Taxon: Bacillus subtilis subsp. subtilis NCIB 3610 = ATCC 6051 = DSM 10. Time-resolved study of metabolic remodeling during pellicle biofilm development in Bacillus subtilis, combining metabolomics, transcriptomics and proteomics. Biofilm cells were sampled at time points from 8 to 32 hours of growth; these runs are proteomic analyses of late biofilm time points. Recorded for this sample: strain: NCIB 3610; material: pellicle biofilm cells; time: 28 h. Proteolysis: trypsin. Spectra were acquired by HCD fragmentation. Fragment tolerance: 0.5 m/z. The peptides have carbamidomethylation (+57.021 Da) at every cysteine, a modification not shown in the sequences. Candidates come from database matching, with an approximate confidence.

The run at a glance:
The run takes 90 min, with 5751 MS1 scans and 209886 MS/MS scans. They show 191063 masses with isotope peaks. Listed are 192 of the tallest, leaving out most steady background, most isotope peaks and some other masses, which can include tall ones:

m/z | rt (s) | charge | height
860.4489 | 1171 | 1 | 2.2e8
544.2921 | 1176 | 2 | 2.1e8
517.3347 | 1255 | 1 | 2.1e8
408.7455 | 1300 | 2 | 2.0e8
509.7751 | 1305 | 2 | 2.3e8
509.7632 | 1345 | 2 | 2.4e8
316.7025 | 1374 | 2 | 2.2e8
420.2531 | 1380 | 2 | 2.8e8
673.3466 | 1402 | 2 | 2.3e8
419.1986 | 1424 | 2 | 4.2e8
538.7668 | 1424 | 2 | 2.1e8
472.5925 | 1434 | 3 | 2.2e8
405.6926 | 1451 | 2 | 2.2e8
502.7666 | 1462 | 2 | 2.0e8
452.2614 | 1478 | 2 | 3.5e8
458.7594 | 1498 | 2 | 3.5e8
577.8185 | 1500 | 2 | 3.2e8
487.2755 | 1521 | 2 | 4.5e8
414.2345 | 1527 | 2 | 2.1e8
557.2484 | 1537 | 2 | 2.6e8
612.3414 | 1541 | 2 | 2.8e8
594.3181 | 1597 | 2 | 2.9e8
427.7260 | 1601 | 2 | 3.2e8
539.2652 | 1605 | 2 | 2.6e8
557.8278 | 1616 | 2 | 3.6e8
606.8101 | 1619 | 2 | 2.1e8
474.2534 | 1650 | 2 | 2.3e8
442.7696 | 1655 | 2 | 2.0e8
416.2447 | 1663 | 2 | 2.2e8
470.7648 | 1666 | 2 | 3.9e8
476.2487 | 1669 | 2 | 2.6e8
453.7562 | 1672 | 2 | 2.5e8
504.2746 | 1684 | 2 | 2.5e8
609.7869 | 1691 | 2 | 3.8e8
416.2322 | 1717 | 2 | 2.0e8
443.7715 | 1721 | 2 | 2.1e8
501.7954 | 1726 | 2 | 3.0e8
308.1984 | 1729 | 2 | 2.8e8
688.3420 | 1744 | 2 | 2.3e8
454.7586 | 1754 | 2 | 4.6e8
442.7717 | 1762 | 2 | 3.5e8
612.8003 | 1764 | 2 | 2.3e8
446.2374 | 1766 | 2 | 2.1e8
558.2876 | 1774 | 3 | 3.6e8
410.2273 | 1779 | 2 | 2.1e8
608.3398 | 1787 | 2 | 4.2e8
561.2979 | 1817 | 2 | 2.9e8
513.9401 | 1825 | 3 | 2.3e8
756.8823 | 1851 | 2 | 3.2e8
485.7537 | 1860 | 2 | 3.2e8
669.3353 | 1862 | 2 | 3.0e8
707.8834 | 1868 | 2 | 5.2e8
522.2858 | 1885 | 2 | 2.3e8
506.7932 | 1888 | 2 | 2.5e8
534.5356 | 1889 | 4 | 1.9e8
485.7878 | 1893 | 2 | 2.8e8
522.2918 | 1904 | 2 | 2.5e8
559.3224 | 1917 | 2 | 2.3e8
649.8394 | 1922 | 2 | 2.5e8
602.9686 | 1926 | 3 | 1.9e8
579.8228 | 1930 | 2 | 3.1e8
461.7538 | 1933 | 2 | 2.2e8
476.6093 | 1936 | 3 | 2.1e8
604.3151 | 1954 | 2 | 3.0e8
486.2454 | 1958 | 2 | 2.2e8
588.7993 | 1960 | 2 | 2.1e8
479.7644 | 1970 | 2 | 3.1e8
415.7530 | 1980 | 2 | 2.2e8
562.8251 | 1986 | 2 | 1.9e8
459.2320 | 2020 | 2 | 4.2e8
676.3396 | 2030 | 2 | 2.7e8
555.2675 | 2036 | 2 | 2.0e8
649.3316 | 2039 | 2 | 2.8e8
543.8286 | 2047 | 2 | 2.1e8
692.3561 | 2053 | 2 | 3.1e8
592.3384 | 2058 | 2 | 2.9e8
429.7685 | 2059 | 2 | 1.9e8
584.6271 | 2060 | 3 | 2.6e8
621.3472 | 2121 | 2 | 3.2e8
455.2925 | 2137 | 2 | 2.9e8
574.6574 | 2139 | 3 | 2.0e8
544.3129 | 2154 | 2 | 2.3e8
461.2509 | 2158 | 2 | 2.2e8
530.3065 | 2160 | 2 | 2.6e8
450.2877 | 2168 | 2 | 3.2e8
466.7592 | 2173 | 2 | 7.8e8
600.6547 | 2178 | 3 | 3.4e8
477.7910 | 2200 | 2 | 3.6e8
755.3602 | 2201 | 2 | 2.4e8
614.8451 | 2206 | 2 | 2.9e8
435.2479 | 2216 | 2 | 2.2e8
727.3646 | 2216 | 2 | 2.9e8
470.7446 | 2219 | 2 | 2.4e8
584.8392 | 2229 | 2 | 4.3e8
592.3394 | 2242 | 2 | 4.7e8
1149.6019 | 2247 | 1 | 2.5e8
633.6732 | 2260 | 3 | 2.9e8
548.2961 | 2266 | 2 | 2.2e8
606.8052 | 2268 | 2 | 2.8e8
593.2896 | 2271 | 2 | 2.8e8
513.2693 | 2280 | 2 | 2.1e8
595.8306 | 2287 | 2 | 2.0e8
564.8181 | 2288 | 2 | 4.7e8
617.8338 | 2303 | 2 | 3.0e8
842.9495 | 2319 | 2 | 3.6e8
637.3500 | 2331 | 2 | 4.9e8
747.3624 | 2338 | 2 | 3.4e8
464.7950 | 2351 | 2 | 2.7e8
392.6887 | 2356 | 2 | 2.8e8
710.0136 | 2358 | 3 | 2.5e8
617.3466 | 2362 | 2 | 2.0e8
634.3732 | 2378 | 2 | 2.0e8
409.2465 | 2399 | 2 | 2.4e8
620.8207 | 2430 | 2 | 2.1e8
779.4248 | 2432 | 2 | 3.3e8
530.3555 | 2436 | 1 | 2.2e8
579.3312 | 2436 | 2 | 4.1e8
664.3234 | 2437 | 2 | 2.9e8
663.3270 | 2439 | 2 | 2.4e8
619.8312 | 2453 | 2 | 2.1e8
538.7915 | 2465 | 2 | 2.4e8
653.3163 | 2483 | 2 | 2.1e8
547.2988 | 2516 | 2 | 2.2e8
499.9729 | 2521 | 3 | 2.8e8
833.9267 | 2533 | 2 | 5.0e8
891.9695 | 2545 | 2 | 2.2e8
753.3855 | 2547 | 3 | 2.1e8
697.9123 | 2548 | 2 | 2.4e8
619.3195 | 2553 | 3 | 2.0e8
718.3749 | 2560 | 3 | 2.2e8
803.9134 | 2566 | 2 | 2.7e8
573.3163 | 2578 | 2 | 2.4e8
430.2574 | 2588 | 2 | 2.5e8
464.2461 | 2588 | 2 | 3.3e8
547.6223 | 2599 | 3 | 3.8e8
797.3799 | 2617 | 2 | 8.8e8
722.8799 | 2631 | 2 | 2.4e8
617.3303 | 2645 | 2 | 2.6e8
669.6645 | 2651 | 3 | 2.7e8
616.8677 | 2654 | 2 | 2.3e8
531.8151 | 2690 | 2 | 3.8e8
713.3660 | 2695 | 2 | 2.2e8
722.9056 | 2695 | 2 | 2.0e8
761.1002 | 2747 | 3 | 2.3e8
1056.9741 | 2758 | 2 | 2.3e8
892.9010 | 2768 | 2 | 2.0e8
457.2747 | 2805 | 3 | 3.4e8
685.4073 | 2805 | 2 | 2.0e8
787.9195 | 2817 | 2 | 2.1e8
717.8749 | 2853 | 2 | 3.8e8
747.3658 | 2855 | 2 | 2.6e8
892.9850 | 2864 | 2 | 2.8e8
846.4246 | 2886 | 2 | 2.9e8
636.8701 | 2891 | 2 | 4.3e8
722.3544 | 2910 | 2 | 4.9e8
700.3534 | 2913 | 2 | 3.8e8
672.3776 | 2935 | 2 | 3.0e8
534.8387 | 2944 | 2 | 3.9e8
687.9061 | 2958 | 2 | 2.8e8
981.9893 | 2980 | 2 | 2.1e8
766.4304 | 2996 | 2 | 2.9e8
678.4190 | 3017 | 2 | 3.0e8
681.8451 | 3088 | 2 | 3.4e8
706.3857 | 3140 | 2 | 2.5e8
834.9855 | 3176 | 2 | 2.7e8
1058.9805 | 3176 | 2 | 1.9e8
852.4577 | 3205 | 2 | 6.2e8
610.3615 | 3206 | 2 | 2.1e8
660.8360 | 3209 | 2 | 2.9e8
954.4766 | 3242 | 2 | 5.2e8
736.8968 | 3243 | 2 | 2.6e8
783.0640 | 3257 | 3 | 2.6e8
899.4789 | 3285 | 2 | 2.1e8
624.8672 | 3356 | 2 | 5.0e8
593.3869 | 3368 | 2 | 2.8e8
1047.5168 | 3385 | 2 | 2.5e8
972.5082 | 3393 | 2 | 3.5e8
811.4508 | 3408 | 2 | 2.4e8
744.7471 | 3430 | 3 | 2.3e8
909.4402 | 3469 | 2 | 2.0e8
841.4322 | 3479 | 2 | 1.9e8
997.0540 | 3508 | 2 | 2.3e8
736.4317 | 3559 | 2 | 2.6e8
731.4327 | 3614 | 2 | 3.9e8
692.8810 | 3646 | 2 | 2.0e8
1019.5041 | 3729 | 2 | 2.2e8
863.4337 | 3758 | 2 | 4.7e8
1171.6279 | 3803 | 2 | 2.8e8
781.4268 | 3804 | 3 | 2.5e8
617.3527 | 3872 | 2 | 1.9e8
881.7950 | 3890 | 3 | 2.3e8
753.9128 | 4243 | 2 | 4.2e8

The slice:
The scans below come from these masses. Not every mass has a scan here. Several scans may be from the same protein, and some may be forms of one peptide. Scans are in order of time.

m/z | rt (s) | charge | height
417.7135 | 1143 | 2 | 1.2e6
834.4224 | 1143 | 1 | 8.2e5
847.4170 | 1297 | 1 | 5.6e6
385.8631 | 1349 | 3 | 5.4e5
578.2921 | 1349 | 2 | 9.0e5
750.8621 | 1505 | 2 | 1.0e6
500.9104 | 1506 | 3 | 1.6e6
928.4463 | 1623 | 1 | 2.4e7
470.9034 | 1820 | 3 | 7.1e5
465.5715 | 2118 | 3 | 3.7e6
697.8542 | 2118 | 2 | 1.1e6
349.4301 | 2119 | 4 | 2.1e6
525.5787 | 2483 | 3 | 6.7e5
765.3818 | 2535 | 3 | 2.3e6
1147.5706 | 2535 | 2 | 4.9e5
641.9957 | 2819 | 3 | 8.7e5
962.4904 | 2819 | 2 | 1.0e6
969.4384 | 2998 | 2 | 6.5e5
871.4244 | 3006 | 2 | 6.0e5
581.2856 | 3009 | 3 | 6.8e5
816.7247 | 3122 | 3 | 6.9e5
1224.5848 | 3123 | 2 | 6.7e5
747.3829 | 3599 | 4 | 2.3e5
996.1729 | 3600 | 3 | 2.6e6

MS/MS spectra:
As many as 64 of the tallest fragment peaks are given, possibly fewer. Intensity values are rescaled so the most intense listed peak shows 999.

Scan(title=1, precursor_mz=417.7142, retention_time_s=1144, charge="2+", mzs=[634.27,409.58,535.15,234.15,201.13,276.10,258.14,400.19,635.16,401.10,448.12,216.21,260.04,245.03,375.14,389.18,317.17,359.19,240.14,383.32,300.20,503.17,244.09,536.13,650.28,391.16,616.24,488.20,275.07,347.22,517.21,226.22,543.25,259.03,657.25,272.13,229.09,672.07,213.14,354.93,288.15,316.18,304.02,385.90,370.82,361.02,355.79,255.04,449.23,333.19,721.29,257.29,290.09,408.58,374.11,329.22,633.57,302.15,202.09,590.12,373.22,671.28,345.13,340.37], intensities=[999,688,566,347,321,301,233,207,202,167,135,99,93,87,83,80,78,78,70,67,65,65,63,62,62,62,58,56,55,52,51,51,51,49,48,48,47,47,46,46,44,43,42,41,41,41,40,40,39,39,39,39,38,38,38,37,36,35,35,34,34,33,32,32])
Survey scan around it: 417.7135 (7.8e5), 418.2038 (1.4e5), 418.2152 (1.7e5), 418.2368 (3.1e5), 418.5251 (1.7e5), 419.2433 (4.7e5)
Call: SLVSGDEK
Assignment confidence: confident, 99%
Protein: Sec-independent protein translocase protein TatAd (tatAd, O31467)
Interpreted peaks: 201.13 = b2, 258.14 = y2-H2O, 272.13 = a3, 276.10 = y2, 300.20 = b3, 391.16 = y3, 409.58 = p-NH3(2+), 448.12 = y4, 449.23 = y4 isotope, 517.21 = y5-H2O, 535.15 = y5, 536.13 = y5 isotope, 616.24 = y6-H2O, 634.27 = y6, 635.16 = y6 isotope

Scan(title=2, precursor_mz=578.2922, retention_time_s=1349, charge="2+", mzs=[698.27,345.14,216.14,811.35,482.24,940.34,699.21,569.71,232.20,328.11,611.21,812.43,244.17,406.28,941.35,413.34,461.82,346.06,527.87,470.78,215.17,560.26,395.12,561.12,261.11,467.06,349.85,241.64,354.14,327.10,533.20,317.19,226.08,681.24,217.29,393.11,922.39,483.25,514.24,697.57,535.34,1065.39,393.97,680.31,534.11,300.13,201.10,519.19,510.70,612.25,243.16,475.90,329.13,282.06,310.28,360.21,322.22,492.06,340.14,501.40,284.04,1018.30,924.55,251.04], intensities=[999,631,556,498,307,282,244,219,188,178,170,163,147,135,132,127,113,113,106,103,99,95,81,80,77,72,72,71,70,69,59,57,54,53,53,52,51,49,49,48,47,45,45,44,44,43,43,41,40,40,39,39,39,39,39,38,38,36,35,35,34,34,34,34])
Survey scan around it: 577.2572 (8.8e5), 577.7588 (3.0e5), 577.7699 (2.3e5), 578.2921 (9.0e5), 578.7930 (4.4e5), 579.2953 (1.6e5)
Call: TNEISEHLGR
Assignment confidence: confident, 99%
Protein: Small ribosomal subunit biogenesis GTPase RsgA (rsgA, O34530)
Interpreted peaks: 215.17 = y2-NH3, 216.14 = b2, 232.20 = y2, 317.19 = a3, 328.11 = b3-NH3 or y3-NH3, 345.14 = y3 or b3, 406.28 = y7(2+) or b7(2+), 461.82 = y8-H2O(2+), 470.78 = y8(2+), 482.24 = y4, 483.25 = y4 isotope, 527.87 = y9(2+), 611.21 = y5, 612.25 = y5 isotope, 680.31 = y6-H2O, 681.24 = y6-NH3, 698.27 = y6, 699.21 = y6 isotope, 811.35 = y7, 812.43 = y7 isotope, 922.39 = y8-H2O, 924.55 = b8, 940.34 = y8, 941.35 = y8 isotope

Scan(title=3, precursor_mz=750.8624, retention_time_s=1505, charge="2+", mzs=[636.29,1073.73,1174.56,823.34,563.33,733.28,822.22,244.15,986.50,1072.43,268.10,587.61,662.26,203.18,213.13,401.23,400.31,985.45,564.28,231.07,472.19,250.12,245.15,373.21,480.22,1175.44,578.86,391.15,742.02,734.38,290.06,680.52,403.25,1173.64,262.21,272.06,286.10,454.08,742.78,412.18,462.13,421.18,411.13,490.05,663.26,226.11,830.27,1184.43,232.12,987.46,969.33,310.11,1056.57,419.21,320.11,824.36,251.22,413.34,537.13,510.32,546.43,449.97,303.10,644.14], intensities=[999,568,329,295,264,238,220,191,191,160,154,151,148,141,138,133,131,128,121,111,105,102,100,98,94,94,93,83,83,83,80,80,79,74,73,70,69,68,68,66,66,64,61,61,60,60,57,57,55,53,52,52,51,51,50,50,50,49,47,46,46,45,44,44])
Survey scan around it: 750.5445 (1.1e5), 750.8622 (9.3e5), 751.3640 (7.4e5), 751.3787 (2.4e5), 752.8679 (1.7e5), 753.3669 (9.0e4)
Call: ETPTSYCVYRPK
Assignment confidence: confident, 99%
Protein: 6-carboxy-5,6,7,8-tetrahydropterin synthase (queD, O31676)
Interpreted peaks: 203.18 = a2, 213.13 = b2-H2O, 226.11 = y2-H2O, 231.07 = b2, 244.15 = y2, 310.11 = b3-H2O, 400.31 = y3, 401.23 = a4, 411.13 = b4-H2O, 563.33 = y4, 564.28 = y4 isotope, 636.29 = y10(2+), 662.26 = y5 or b6-NH3, 742.02 = p-H2O(2+), 985.45 = y7, 1072.43 = y8, 1173.64 = y9

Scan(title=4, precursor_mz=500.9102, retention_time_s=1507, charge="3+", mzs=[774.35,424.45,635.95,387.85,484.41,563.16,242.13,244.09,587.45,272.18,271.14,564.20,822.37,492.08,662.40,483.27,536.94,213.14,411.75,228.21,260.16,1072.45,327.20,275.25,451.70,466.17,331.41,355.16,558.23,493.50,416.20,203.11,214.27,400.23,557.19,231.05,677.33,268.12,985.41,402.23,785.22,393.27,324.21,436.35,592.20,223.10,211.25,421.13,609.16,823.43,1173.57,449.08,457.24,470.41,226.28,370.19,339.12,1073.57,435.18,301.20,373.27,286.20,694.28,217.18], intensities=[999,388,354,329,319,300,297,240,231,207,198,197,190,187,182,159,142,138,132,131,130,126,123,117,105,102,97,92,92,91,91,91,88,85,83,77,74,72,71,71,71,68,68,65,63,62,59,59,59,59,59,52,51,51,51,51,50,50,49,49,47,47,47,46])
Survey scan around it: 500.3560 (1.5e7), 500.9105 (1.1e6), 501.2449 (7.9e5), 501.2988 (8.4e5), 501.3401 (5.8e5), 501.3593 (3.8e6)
Same neutral mass as scan 3, at another charge and at about the same time. The peaks in common include scan 3's b2, y2, y3, y4, y7, y8, y9 and y10(2+).
Call: ETPTSYCVYRPK
Assignment confidence: confident, 99%
Protein: 6-carboxy-5,6,7,8-tetrahydropterin synthase (queD, O31676)
Interpreted peaks: 203.11 = a2, 231.05 = b2, 244.09 = y2, 400.23 = y3, 411.75 = y6(2+), 424.45 = y10(3+), 493.50 = y7(2+), 536.94 = y8(2+), 563.16 = y4, 587.45 = y9(2+), 635.95 = y10(2+), 662.40 = y5, 677.33 = y11-H2O(2+), 822.37 = y6, 823.43 = y6 isotope, 985.41 = y7, 1072.45 = y8, 1073.57 = y8 isotope, 1173.57 = y9

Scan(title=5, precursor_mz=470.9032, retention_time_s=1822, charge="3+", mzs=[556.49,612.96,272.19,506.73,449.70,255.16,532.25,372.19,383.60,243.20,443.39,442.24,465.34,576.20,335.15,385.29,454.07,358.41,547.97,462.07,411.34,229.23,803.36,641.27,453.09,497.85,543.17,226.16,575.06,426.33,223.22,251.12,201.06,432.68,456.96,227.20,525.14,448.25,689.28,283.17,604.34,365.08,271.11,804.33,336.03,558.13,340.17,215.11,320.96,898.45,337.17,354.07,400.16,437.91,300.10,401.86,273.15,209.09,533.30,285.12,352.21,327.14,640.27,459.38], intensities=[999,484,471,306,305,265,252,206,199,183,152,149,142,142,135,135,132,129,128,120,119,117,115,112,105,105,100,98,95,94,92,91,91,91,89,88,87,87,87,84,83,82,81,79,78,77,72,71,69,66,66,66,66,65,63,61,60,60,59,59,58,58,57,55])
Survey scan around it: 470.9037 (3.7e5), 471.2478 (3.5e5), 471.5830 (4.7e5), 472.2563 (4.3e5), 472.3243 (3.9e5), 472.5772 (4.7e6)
Call: DM[Oxidation]HISAAHFIPR
Assignment confidence: confident, 99%
Protein: 6-carboxy-5,6,7,8-tetrahydropterin synthase (queD, O31676)
Interpreted peaks: 255.16 = y2-NH3, 272.19 = y2, 327.14 = b6-H2O(2+), 385.29 = y3, 400.16 = b3, 449.70 = y8(2+), 506.73 = y9(2+), 532.25 = y4, 533.30 = y4 isotope, 575.06 = y10(2+), 898.45 = y8

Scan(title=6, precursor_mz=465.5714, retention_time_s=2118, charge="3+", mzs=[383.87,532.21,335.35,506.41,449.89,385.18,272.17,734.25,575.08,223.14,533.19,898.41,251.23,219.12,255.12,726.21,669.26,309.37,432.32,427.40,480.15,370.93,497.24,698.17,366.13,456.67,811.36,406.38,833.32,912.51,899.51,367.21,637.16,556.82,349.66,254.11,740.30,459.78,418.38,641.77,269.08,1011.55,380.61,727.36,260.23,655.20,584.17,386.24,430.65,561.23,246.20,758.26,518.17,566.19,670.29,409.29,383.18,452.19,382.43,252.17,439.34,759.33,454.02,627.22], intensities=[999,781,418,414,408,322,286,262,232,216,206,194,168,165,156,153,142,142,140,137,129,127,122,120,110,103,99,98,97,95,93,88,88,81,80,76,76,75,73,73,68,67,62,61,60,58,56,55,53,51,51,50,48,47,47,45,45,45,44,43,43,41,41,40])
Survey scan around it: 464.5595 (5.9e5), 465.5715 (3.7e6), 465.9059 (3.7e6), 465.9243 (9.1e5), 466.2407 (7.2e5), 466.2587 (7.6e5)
Compared with scan 5, the neutral mass is about 16.00 Da lighter. Shared peaks include that scan's y2, y3, y4, y8, y8(2+), y9(2+) and y10(2+).
Call: DMHISAAHFIPR
Assignment confidence: confident, 99%
Protein: 6-carboxy-5,6,7,8-tetrahydropterin synthase (queD, O31676)
Interpreted peaks: 254.11 = y2-H2O, 255.12 = y2-NH3, 272.17 = y2, 335.35 = y5(2+), 366.13 = b3-H2O, 370.93 = y6(2+), 383.87 = y10(3+) or b3, 385.18 = y3, 386.24 = y3 isotope, 406.38 = y7(2+), 427.40 = y11(3+), 432.32 = b8(2+), 449.89 = y8(2+), 506.41 = y9(2+), 532.21 = y4, 533.19 = y4 isotope, 575.08 = y10(2+), 584.17 = b5, 637.16 = b6-H2O, 655.20 = b6, 669.26 = y5, 670.29 = y5 isotope, 726.21 = b7, 727.36 = b7 isotope, 740.30 = y6, 811.36 = y7, 898.41 = y8, 899.51 = y8 isotope, 1011.55 = y9

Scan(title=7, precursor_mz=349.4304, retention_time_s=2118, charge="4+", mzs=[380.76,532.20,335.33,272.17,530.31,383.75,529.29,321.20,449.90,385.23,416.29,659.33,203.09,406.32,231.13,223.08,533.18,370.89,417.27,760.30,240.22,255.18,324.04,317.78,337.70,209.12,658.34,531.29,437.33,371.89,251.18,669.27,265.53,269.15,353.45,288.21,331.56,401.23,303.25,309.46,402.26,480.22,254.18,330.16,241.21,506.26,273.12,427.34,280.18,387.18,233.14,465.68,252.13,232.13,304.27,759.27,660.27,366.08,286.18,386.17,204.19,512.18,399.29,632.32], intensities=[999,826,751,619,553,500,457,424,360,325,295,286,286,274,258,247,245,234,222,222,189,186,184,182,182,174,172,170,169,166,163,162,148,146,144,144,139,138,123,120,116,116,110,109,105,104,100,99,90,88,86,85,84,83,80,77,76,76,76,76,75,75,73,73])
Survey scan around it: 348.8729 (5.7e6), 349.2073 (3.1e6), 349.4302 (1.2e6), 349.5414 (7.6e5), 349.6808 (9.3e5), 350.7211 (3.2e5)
Same neutral mass as scan 6, in a different charge state and at about the same time. Recurring here: that scan's y2, y3, y4, y5, y5(2+), y6(2+), y7(2+) and y8(2+).
Call: DMHISAAHFIPR
Assignment confidence: confident, 99%
Protein: 6-carboxy-5,6,7,8-tetrahydropterin synthase (queD, O31676)
Interpreted peaks: 272.17 = y2, 335.33 = y5(2+), 366.08 = b3-H2O, 370.89 = y6(2+), 383.75 = y10(3+), 385.23 = y3, 386.17 = y3 isotope, 406.32 = y7(2+), 449.90 = y8(2+), 532.20 = y4, 533.18 = y4 isotope, 669.27 = y5

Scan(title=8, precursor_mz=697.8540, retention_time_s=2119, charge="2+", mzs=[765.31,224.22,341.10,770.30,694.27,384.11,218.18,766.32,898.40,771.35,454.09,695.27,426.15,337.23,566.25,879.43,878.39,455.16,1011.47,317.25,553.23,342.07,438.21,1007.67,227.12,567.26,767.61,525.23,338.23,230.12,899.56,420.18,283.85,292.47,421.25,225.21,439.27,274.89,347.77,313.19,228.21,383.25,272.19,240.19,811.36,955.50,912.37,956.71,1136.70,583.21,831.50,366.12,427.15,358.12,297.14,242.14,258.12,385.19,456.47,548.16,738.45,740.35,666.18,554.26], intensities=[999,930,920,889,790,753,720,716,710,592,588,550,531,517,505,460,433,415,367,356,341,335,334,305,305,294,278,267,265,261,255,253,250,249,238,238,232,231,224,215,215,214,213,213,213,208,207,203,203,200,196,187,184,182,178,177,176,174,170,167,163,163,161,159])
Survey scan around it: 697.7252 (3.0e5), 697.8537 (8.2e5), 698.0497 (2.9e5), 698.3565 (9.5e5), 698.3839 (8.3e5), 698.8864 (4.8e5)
Same neutral mass as scan 6, in a different charge state and at about the same time. The peaks in common include that scan's y2, y6, y7, y8 and y9.
Call: DMHISAAHFIPR
Assignment confidence: probable, 90%
Protein: 6-carboxy-5,6,7,8-tetrahydropterin synthase (queD, O31676)
Interpreted peaks: 272.19 = y2, 366.12 = b3-H2O, 384.11 = b3, 566.25 = b5-H2O, 740.35 = y6, 811.36 = y7, 898.40 = y8, 899.56 = y8 isotope, 1011.47 = y9

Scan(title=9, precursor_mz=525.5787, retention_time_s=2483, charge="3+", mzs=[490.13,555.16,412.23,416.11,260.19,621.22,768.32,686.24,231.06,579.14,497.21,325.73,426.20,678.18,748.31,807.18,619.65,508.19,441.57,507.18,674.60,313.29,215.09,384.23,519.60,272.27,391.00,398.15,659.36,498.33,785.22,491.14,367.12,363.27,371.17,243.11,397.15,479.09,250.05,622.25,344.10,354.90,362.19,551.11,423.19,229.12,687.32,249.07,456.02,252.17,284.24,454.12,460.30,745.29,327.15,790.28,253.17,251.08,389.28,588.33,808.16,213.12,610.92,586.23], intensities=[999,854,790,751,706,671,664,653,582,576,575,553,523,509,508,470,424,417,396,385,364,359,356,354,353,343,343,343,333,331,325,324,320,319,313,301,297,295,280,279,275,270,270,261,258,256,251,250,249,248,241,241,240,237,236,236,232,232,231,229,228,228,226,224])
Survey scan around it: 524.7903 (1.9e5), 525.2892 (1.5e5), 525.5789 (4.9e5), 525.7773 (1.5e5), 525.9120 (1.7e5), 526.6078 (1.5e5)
Call: YDHYVEFMTEIK
Assignment confidence: confident, 99%
Protein: Small ribosomal subunit biogenesis GTPase RsgA (rsgA, O34530)
Interpreted peaks: 260.19 = y2, 389.28 = y3, 416.11 = b3, 490.13 = y4, 491.14 = y4 isotope, 519.60 = p-H2O(3+), 551.11 = a4, 579.14 = b4, 621.22 = y5, 622.25 = y5 isotope, 678.18 = b5, 768.32 = y6, 807.18 = b6, 808.16 = b6 isotope

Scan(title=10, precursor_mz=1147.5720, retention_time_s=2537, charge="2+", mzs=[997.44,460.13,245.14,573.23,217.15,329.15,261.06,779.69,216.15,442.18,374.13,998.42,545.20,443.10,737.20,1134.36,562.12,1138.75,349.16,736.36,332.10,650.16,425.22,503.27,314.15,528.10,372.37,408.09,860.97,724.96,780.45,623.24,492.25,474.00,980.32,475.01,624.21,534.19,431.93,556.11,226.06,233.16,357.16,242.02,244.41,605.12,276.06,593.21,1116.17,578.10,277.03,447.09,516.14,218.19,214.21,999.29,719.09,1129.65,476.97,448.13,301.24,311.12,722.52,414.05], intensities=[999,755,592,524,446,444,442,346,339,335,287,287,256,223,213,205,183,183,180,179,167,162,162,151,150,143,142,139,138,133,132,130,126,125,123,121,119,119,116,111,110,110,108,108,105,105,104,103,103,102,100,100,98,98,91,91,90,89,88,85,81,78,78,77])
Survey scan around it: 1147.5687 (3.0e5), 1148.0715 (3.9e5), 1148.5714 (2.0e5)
Call: MLSQIYPQAQHPYSFELNK
Assignment confidence: confident, 99%
Protein: 6-carboxy-5,6,7,8-tetrahydropterin synthase (queD, O31676)
Interpreted peaks: 217.15 = a2, 245.14 = b2, 261.06 = y2, 314.15 = b3-H2O, 332.10 = b3, 357.16 = y3-NH3, 374.13 = y3, 442.18 = b4-H2O, 460.13 = b4, 503.27 = y4, 545.20 = a5, 556.11 = b5-NH3, 573.23 = b5, 650.16 = y5, 722.52 = y12-H2O(2+), 736.36 = b6, 737.20 = y6, 779.69 = y13(2+) or b13(2+), 997.44 = y8, 998.42 = y8 isotope, 1134.36 = y9, 1138.75 = p-H2O(2+)

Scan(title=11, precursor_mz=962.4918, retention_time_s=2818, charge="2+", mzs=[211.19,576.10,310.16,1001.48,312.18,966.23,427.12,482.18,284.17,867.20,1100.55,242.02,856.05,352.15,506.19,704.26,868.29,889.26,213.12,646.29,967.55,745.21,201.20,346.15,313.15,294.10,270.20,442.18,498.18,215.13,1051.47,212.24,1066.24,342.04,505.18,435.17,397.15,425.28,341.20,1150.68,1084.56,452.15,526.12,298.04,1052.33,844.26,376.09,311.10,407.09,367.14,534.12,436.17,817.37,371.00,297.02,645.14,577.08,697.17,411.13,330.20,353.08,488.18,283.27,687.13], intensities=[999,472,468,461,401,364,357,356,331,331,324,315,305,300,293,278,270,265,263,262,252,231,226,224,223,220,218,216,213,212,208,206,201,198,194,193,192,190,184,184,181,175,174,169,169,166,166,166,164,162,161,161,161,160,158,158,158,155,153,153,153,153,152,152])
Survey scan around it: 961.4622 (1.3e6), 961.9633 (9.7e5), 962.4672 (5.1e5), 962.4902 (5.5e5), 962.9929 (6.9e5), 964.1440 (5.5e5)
Call: ITPLVGDYVVYQAENDK
Assignment confidence: confident, 99%
Protein: Small ribosomal subunit biogenesis GTPase RsgA (rsgA, O34530)
Interpreted peaks: 215.13 = b2, 284.17 = a3, 294.10 = b3-H2O, 312.18 = b3, 376.09 = y3, 397.15 = a4, 407.09 = b4-H2O, 425.28 = b4, 505.18 = y4, 506.19 = b5-H2O, 576.10 = y5, 577.08 = y5 isotope, 687.13 = y6-NH3, 704.26 = y6, 867.20 = y7, 966.23 = y8

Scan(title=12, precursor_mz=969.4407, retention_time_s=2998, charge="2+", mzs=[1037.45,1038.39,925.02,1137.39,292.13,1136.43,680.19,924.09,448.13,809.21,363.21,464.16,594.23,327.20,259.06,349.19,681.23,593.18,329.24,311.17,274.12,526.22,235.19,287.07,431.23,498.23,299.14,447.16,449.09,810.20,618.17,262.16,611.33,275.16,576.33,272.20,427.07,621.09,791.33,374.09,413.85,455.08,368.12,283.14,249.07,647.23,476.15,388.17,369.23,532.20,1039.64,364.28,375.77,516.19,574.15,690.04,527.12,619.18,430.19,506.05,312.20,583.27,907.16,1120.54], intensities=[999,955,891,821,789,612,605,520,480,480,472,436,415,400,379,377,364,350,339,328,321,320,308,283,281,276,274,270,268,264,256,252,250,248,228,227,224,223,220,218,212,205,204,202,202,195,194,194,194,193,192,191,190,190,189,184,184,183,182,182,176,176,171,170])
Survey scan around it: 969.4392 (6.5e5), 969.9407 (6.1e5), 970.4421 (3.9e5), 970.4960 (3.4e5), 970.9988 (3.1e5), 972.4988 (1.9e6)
Call: ALSGFYYVLDESEDSDK
Assignment confidence: confident, 99%
Protein: Small ribosomal subunit biogenesis GTPase RsgA (rsgA, O34530)
Interpreted peaks: 262.16 = y2, 272.20 = b3, 311.17 = b4-H2O, 329.24 = b4, 349.19 = y3, 447.16 = y4-NH3, 464.16 = y4, 476.15 = b5, 593.18 = y5, 611.33 = a6, 680.19 = y6, 791.33 = y7-H2O, 809.21 = y7, 810.20 = y7 isotope, 924.09 = y8, 1037.45 = y9, 1136.43 = y10

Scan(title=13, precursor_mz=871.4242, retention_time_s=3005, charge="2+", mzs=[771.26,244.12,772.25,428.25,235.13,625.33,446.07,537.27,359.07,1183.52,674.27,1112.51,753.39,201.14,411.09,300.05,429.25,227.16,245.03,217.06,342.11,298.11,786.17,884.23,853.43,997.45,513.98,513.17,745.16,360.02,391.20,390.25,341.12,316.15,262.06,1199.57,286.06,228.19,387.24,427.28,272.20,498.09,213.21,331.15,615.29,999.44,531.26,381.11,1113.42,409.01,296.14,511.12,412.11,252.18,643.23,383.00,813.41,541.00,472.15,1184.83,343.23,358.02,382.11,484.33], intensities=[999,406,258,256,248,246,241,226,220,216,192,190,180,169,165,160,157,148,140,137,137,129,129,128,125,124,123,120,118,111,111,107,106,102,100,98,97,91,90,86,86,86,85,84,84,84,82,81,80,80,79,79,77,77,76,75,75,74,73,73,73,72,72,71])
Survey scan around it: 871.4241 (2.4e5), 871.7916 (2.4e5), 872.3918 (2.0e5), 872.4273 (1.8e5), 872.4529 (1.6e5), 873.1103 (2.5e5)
Call: DQDSLADIIPHFQDK
Assignment confidence: confident, 99%
Protein: Small ribosomal subunit biogenesis GTPase RsgA (rsgA, O34530)
Interpreted peaks: 244.12 = b2, 262.06 = y2, 331.15 = a3, 341.12 = b3-H2O, 342.11 = b3-NH3, 359.07 = b3, 390.25 = y3, 446.07 = b4, 531.26 = a5, 537.27 = y4, 674.27 = y5, 745.16 = b7, 771.26 = y6, 772.25 = y6 isotope, 997.45 = y8, 1112.51 = y9, 1113.42 = y9 isotope, 1183.52 = y10

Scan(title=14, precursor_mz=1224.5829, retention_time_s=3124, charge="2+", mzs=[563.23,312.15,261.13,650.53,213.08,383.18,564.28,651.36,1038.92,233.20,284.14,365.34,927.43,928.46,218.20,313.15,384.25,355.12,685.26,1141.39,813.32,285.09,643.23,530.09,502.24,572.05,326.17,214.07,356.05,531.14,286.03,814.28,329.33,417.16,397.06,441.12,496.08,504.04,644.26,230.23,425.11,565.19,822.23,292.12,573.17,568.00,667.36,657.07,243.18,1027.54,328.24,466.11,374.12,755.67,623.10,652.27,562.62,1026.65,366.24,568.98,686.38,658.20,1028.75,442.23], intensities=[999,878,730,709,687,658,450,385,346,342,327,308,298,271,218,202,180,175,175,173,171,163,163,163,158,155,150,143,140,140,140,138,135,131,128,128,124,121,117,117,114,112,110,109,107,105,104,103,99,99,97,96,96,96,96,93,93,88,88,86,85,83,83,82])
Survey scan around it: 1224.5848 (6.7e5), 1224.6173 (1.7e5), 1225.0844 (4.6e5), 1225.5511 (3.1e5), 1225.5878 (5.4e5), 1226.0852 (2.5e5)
Call: EMLPDVAFYQNNVNYSPTFAK
Assignment confidence: confident, 99%
Protein: Thioredoxin-like protein YusE (yusE, O32171)
Interpreted peaks: 218.20 = y2, 233.20 = a2, 243.18 = b2-H2O, 261.13 = b2, 365.34 = y3, 366.24 = y3 isotope, 374.12 = b3, 466.11 = y4, 563.23 = y5, 564.28 = y5 isotope, 650.53 = y6, 651.36 = y6 isotope, 667.36 = b6-H2O, 685.26 = b6, 686.38 = b6 isotope, 813.32 = y7, 927.43 = y8, 1026.65 = y9

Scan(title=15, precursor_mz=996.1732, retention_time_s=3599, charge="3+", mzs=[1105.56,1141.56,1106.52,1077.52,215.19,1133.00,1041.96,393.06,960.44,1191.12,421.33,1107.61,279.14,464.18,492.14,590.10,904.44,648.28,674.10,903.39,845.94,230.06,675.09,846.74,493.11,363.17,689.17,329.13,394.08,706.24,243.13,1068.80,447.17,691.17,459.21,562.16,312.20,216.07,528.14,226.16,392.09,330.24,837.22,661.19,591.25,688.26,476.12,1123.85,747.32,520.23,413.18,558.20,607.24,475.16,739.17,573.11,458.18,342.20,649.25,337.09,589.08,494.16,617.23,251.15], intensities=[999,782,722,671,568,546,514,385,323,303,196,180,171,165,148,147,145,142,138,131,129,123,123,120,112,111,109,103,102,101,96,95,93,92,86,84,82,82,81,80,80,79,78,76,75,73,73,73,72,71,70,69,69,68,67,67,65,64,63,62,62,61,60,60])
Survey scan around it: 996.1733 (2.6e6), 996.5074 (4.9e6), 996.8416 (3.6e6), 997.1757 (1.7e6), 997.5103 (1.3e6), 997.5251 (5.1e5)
Call: TIYDNVQAYLDTLENKPTCVQVFVR
Assignment confidence: confident, 99%
Protein: 6-carboxy-5,6,7,8-tetrahydropterin synthase (queD, O31676)
Interpreted peaks: 215.19 = b2, 421.33 = y3, 475.16 = b4-H2O, 520.23 = y4, 607.24 = b5, 617.23 = y10(2+), 648.28 = y5, 649.25 = y5 isotope, 688.26 = b6-H2O, 706.24 = b6, 739.17 = y12(2+), 845.94 = y14(2+), 903.39 = y15(2+), 960.44 = y16(2+), 1041.96 = y17(2+), 1077.52 = y18(2+), 1105.56 = y9, 1106.52 = y9 isotope, 1141.56 = y19(2+)

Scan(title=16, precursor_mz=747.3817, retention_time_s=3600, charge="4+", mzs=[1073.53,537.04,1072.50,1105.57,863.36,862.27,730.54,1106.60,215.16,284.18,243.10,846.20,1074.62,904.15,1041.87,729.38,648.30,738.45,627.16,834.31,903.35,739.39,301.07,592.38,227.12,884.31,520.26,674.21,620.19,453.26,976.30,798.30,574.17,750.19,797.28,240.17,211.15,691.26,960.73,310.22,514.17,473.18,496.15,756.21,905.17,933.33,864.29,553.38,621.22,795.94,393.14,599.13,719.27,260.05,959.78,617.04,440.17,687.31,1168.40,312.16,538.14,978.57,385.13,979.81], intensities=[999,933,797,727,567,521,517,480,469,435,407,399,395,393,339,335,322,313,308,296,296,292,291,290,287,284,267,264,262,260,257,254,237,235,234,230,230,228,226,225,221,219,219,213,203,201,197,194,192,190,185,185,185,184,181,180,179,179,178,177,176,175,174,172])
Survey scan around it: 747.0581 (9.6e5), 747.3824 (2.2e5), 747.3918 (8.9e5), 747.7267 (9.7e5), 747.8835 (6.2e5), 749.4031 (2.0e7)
Same neutral mass as scan 15, at another charge and at about the same time. Recurring here: scan 15's b2, y4, y5, y9, y14(2+), y15(2+) and y17(2+).
Call: TIYDNVQAYLDTLENKPTCVQVFVR
Assignment confidence: confident, 99%
Protein: 6-carboxy-5,6,7,8-tetrahydropterin synthase (queD, O31676)
Interpreted peaks: 215.16 = b2, 520.26 = y4, 553.38 = y9(2+), 648.30 = y5, 729.38 = y6-H2O, 756.21 = b13(2+), 834.31 = b7, 846.20 = y14(2+), 903.35 = y15(2+), 1041.87 = y17(2+), 1105.57 = y9, 1106.60 = y9 isotope

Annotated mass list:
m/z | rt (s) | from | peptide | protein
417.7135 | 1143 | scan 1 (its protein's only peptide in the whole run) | SLVSGDEK | tatAd (rests on one peptide)
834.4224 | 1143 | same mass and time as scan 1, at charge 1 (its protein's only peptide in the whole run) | SLVSGDEK | tatAd (rests on one peptide)
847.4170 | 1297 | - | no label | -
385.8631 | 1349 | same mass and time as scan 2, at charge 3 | TNEISEHLGR | rsgA
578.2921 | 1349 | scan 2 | TNEISEHLGR | rsgA
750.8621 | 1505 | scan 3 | ETPTSYCVYRPK | queD
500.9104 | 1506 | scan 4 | ETPTSYCVYRPK | queD
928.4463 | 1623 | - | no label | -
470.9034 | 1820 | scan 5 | DM[Oxidation]HISAAHFIPR | queD
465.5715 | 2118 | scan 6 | DMHISAAHFIPR | queD
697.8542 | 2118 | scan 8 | DMHISAAHFIPR | queD
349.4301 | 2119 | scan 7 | DMHISAAHFIPR | queD
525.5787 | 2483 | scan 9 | YDHYVEFMTEIK | rsgA
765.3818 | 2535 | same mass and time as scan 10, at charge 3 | MLSQIYPQAQHPYSFELNK | queD
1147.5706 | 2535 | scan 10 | MLSQIYPQAQHPYSFELNK | queD
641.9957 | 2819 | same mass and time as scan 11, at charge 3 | ITPLVGDYVVYQAENDK | rsgA
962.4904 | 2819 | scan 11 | ITPLVGDYVVYQAENDK | rsgA
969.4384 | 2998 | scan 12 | ALSGFYYVLDESEDSDK | rsgA
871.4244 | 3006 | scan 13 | DQDSLADIIPHFQDK | rsgA
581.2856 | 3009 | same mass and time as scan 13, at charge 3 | DQDSLADIIPHFQDK | rsgA
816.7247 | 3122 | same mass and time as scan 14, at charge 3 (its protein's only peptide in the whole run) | EMLPDVAFYQNNVNYSPTFAK | yusE (rests on one peptide)
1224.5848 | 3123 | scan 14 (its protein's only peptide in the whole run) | EMLPDVAFYQNNVNYSPTFAK | yusE (rests on one peptide)
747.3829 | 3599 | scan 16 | TIYDNVQAYLDTLENKPTCVQVFVR | queD
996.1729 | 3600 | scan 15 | TIYDNVQAYLDTLENKPTCVQVFVR | queD

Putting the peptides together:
- Scans 2, 9, 11, 12 and 13: 5 peptides of Small ribosomal subunit biogenesis GTPase RsgA (rsgA, O34530). These scans cover residues 9-25, 40-56, 151-165, 192-201 and 281-292 of its 298 residues.
- Scans 3, 4, 5, 6, 7, 8, 10, 15 and 16: 4 peptides of 6-carboxy-5,6,7,8-tetrahydropterin synthase (queD, O31676). These scans cover residues 1-31 and 104-140 of its 146 residues.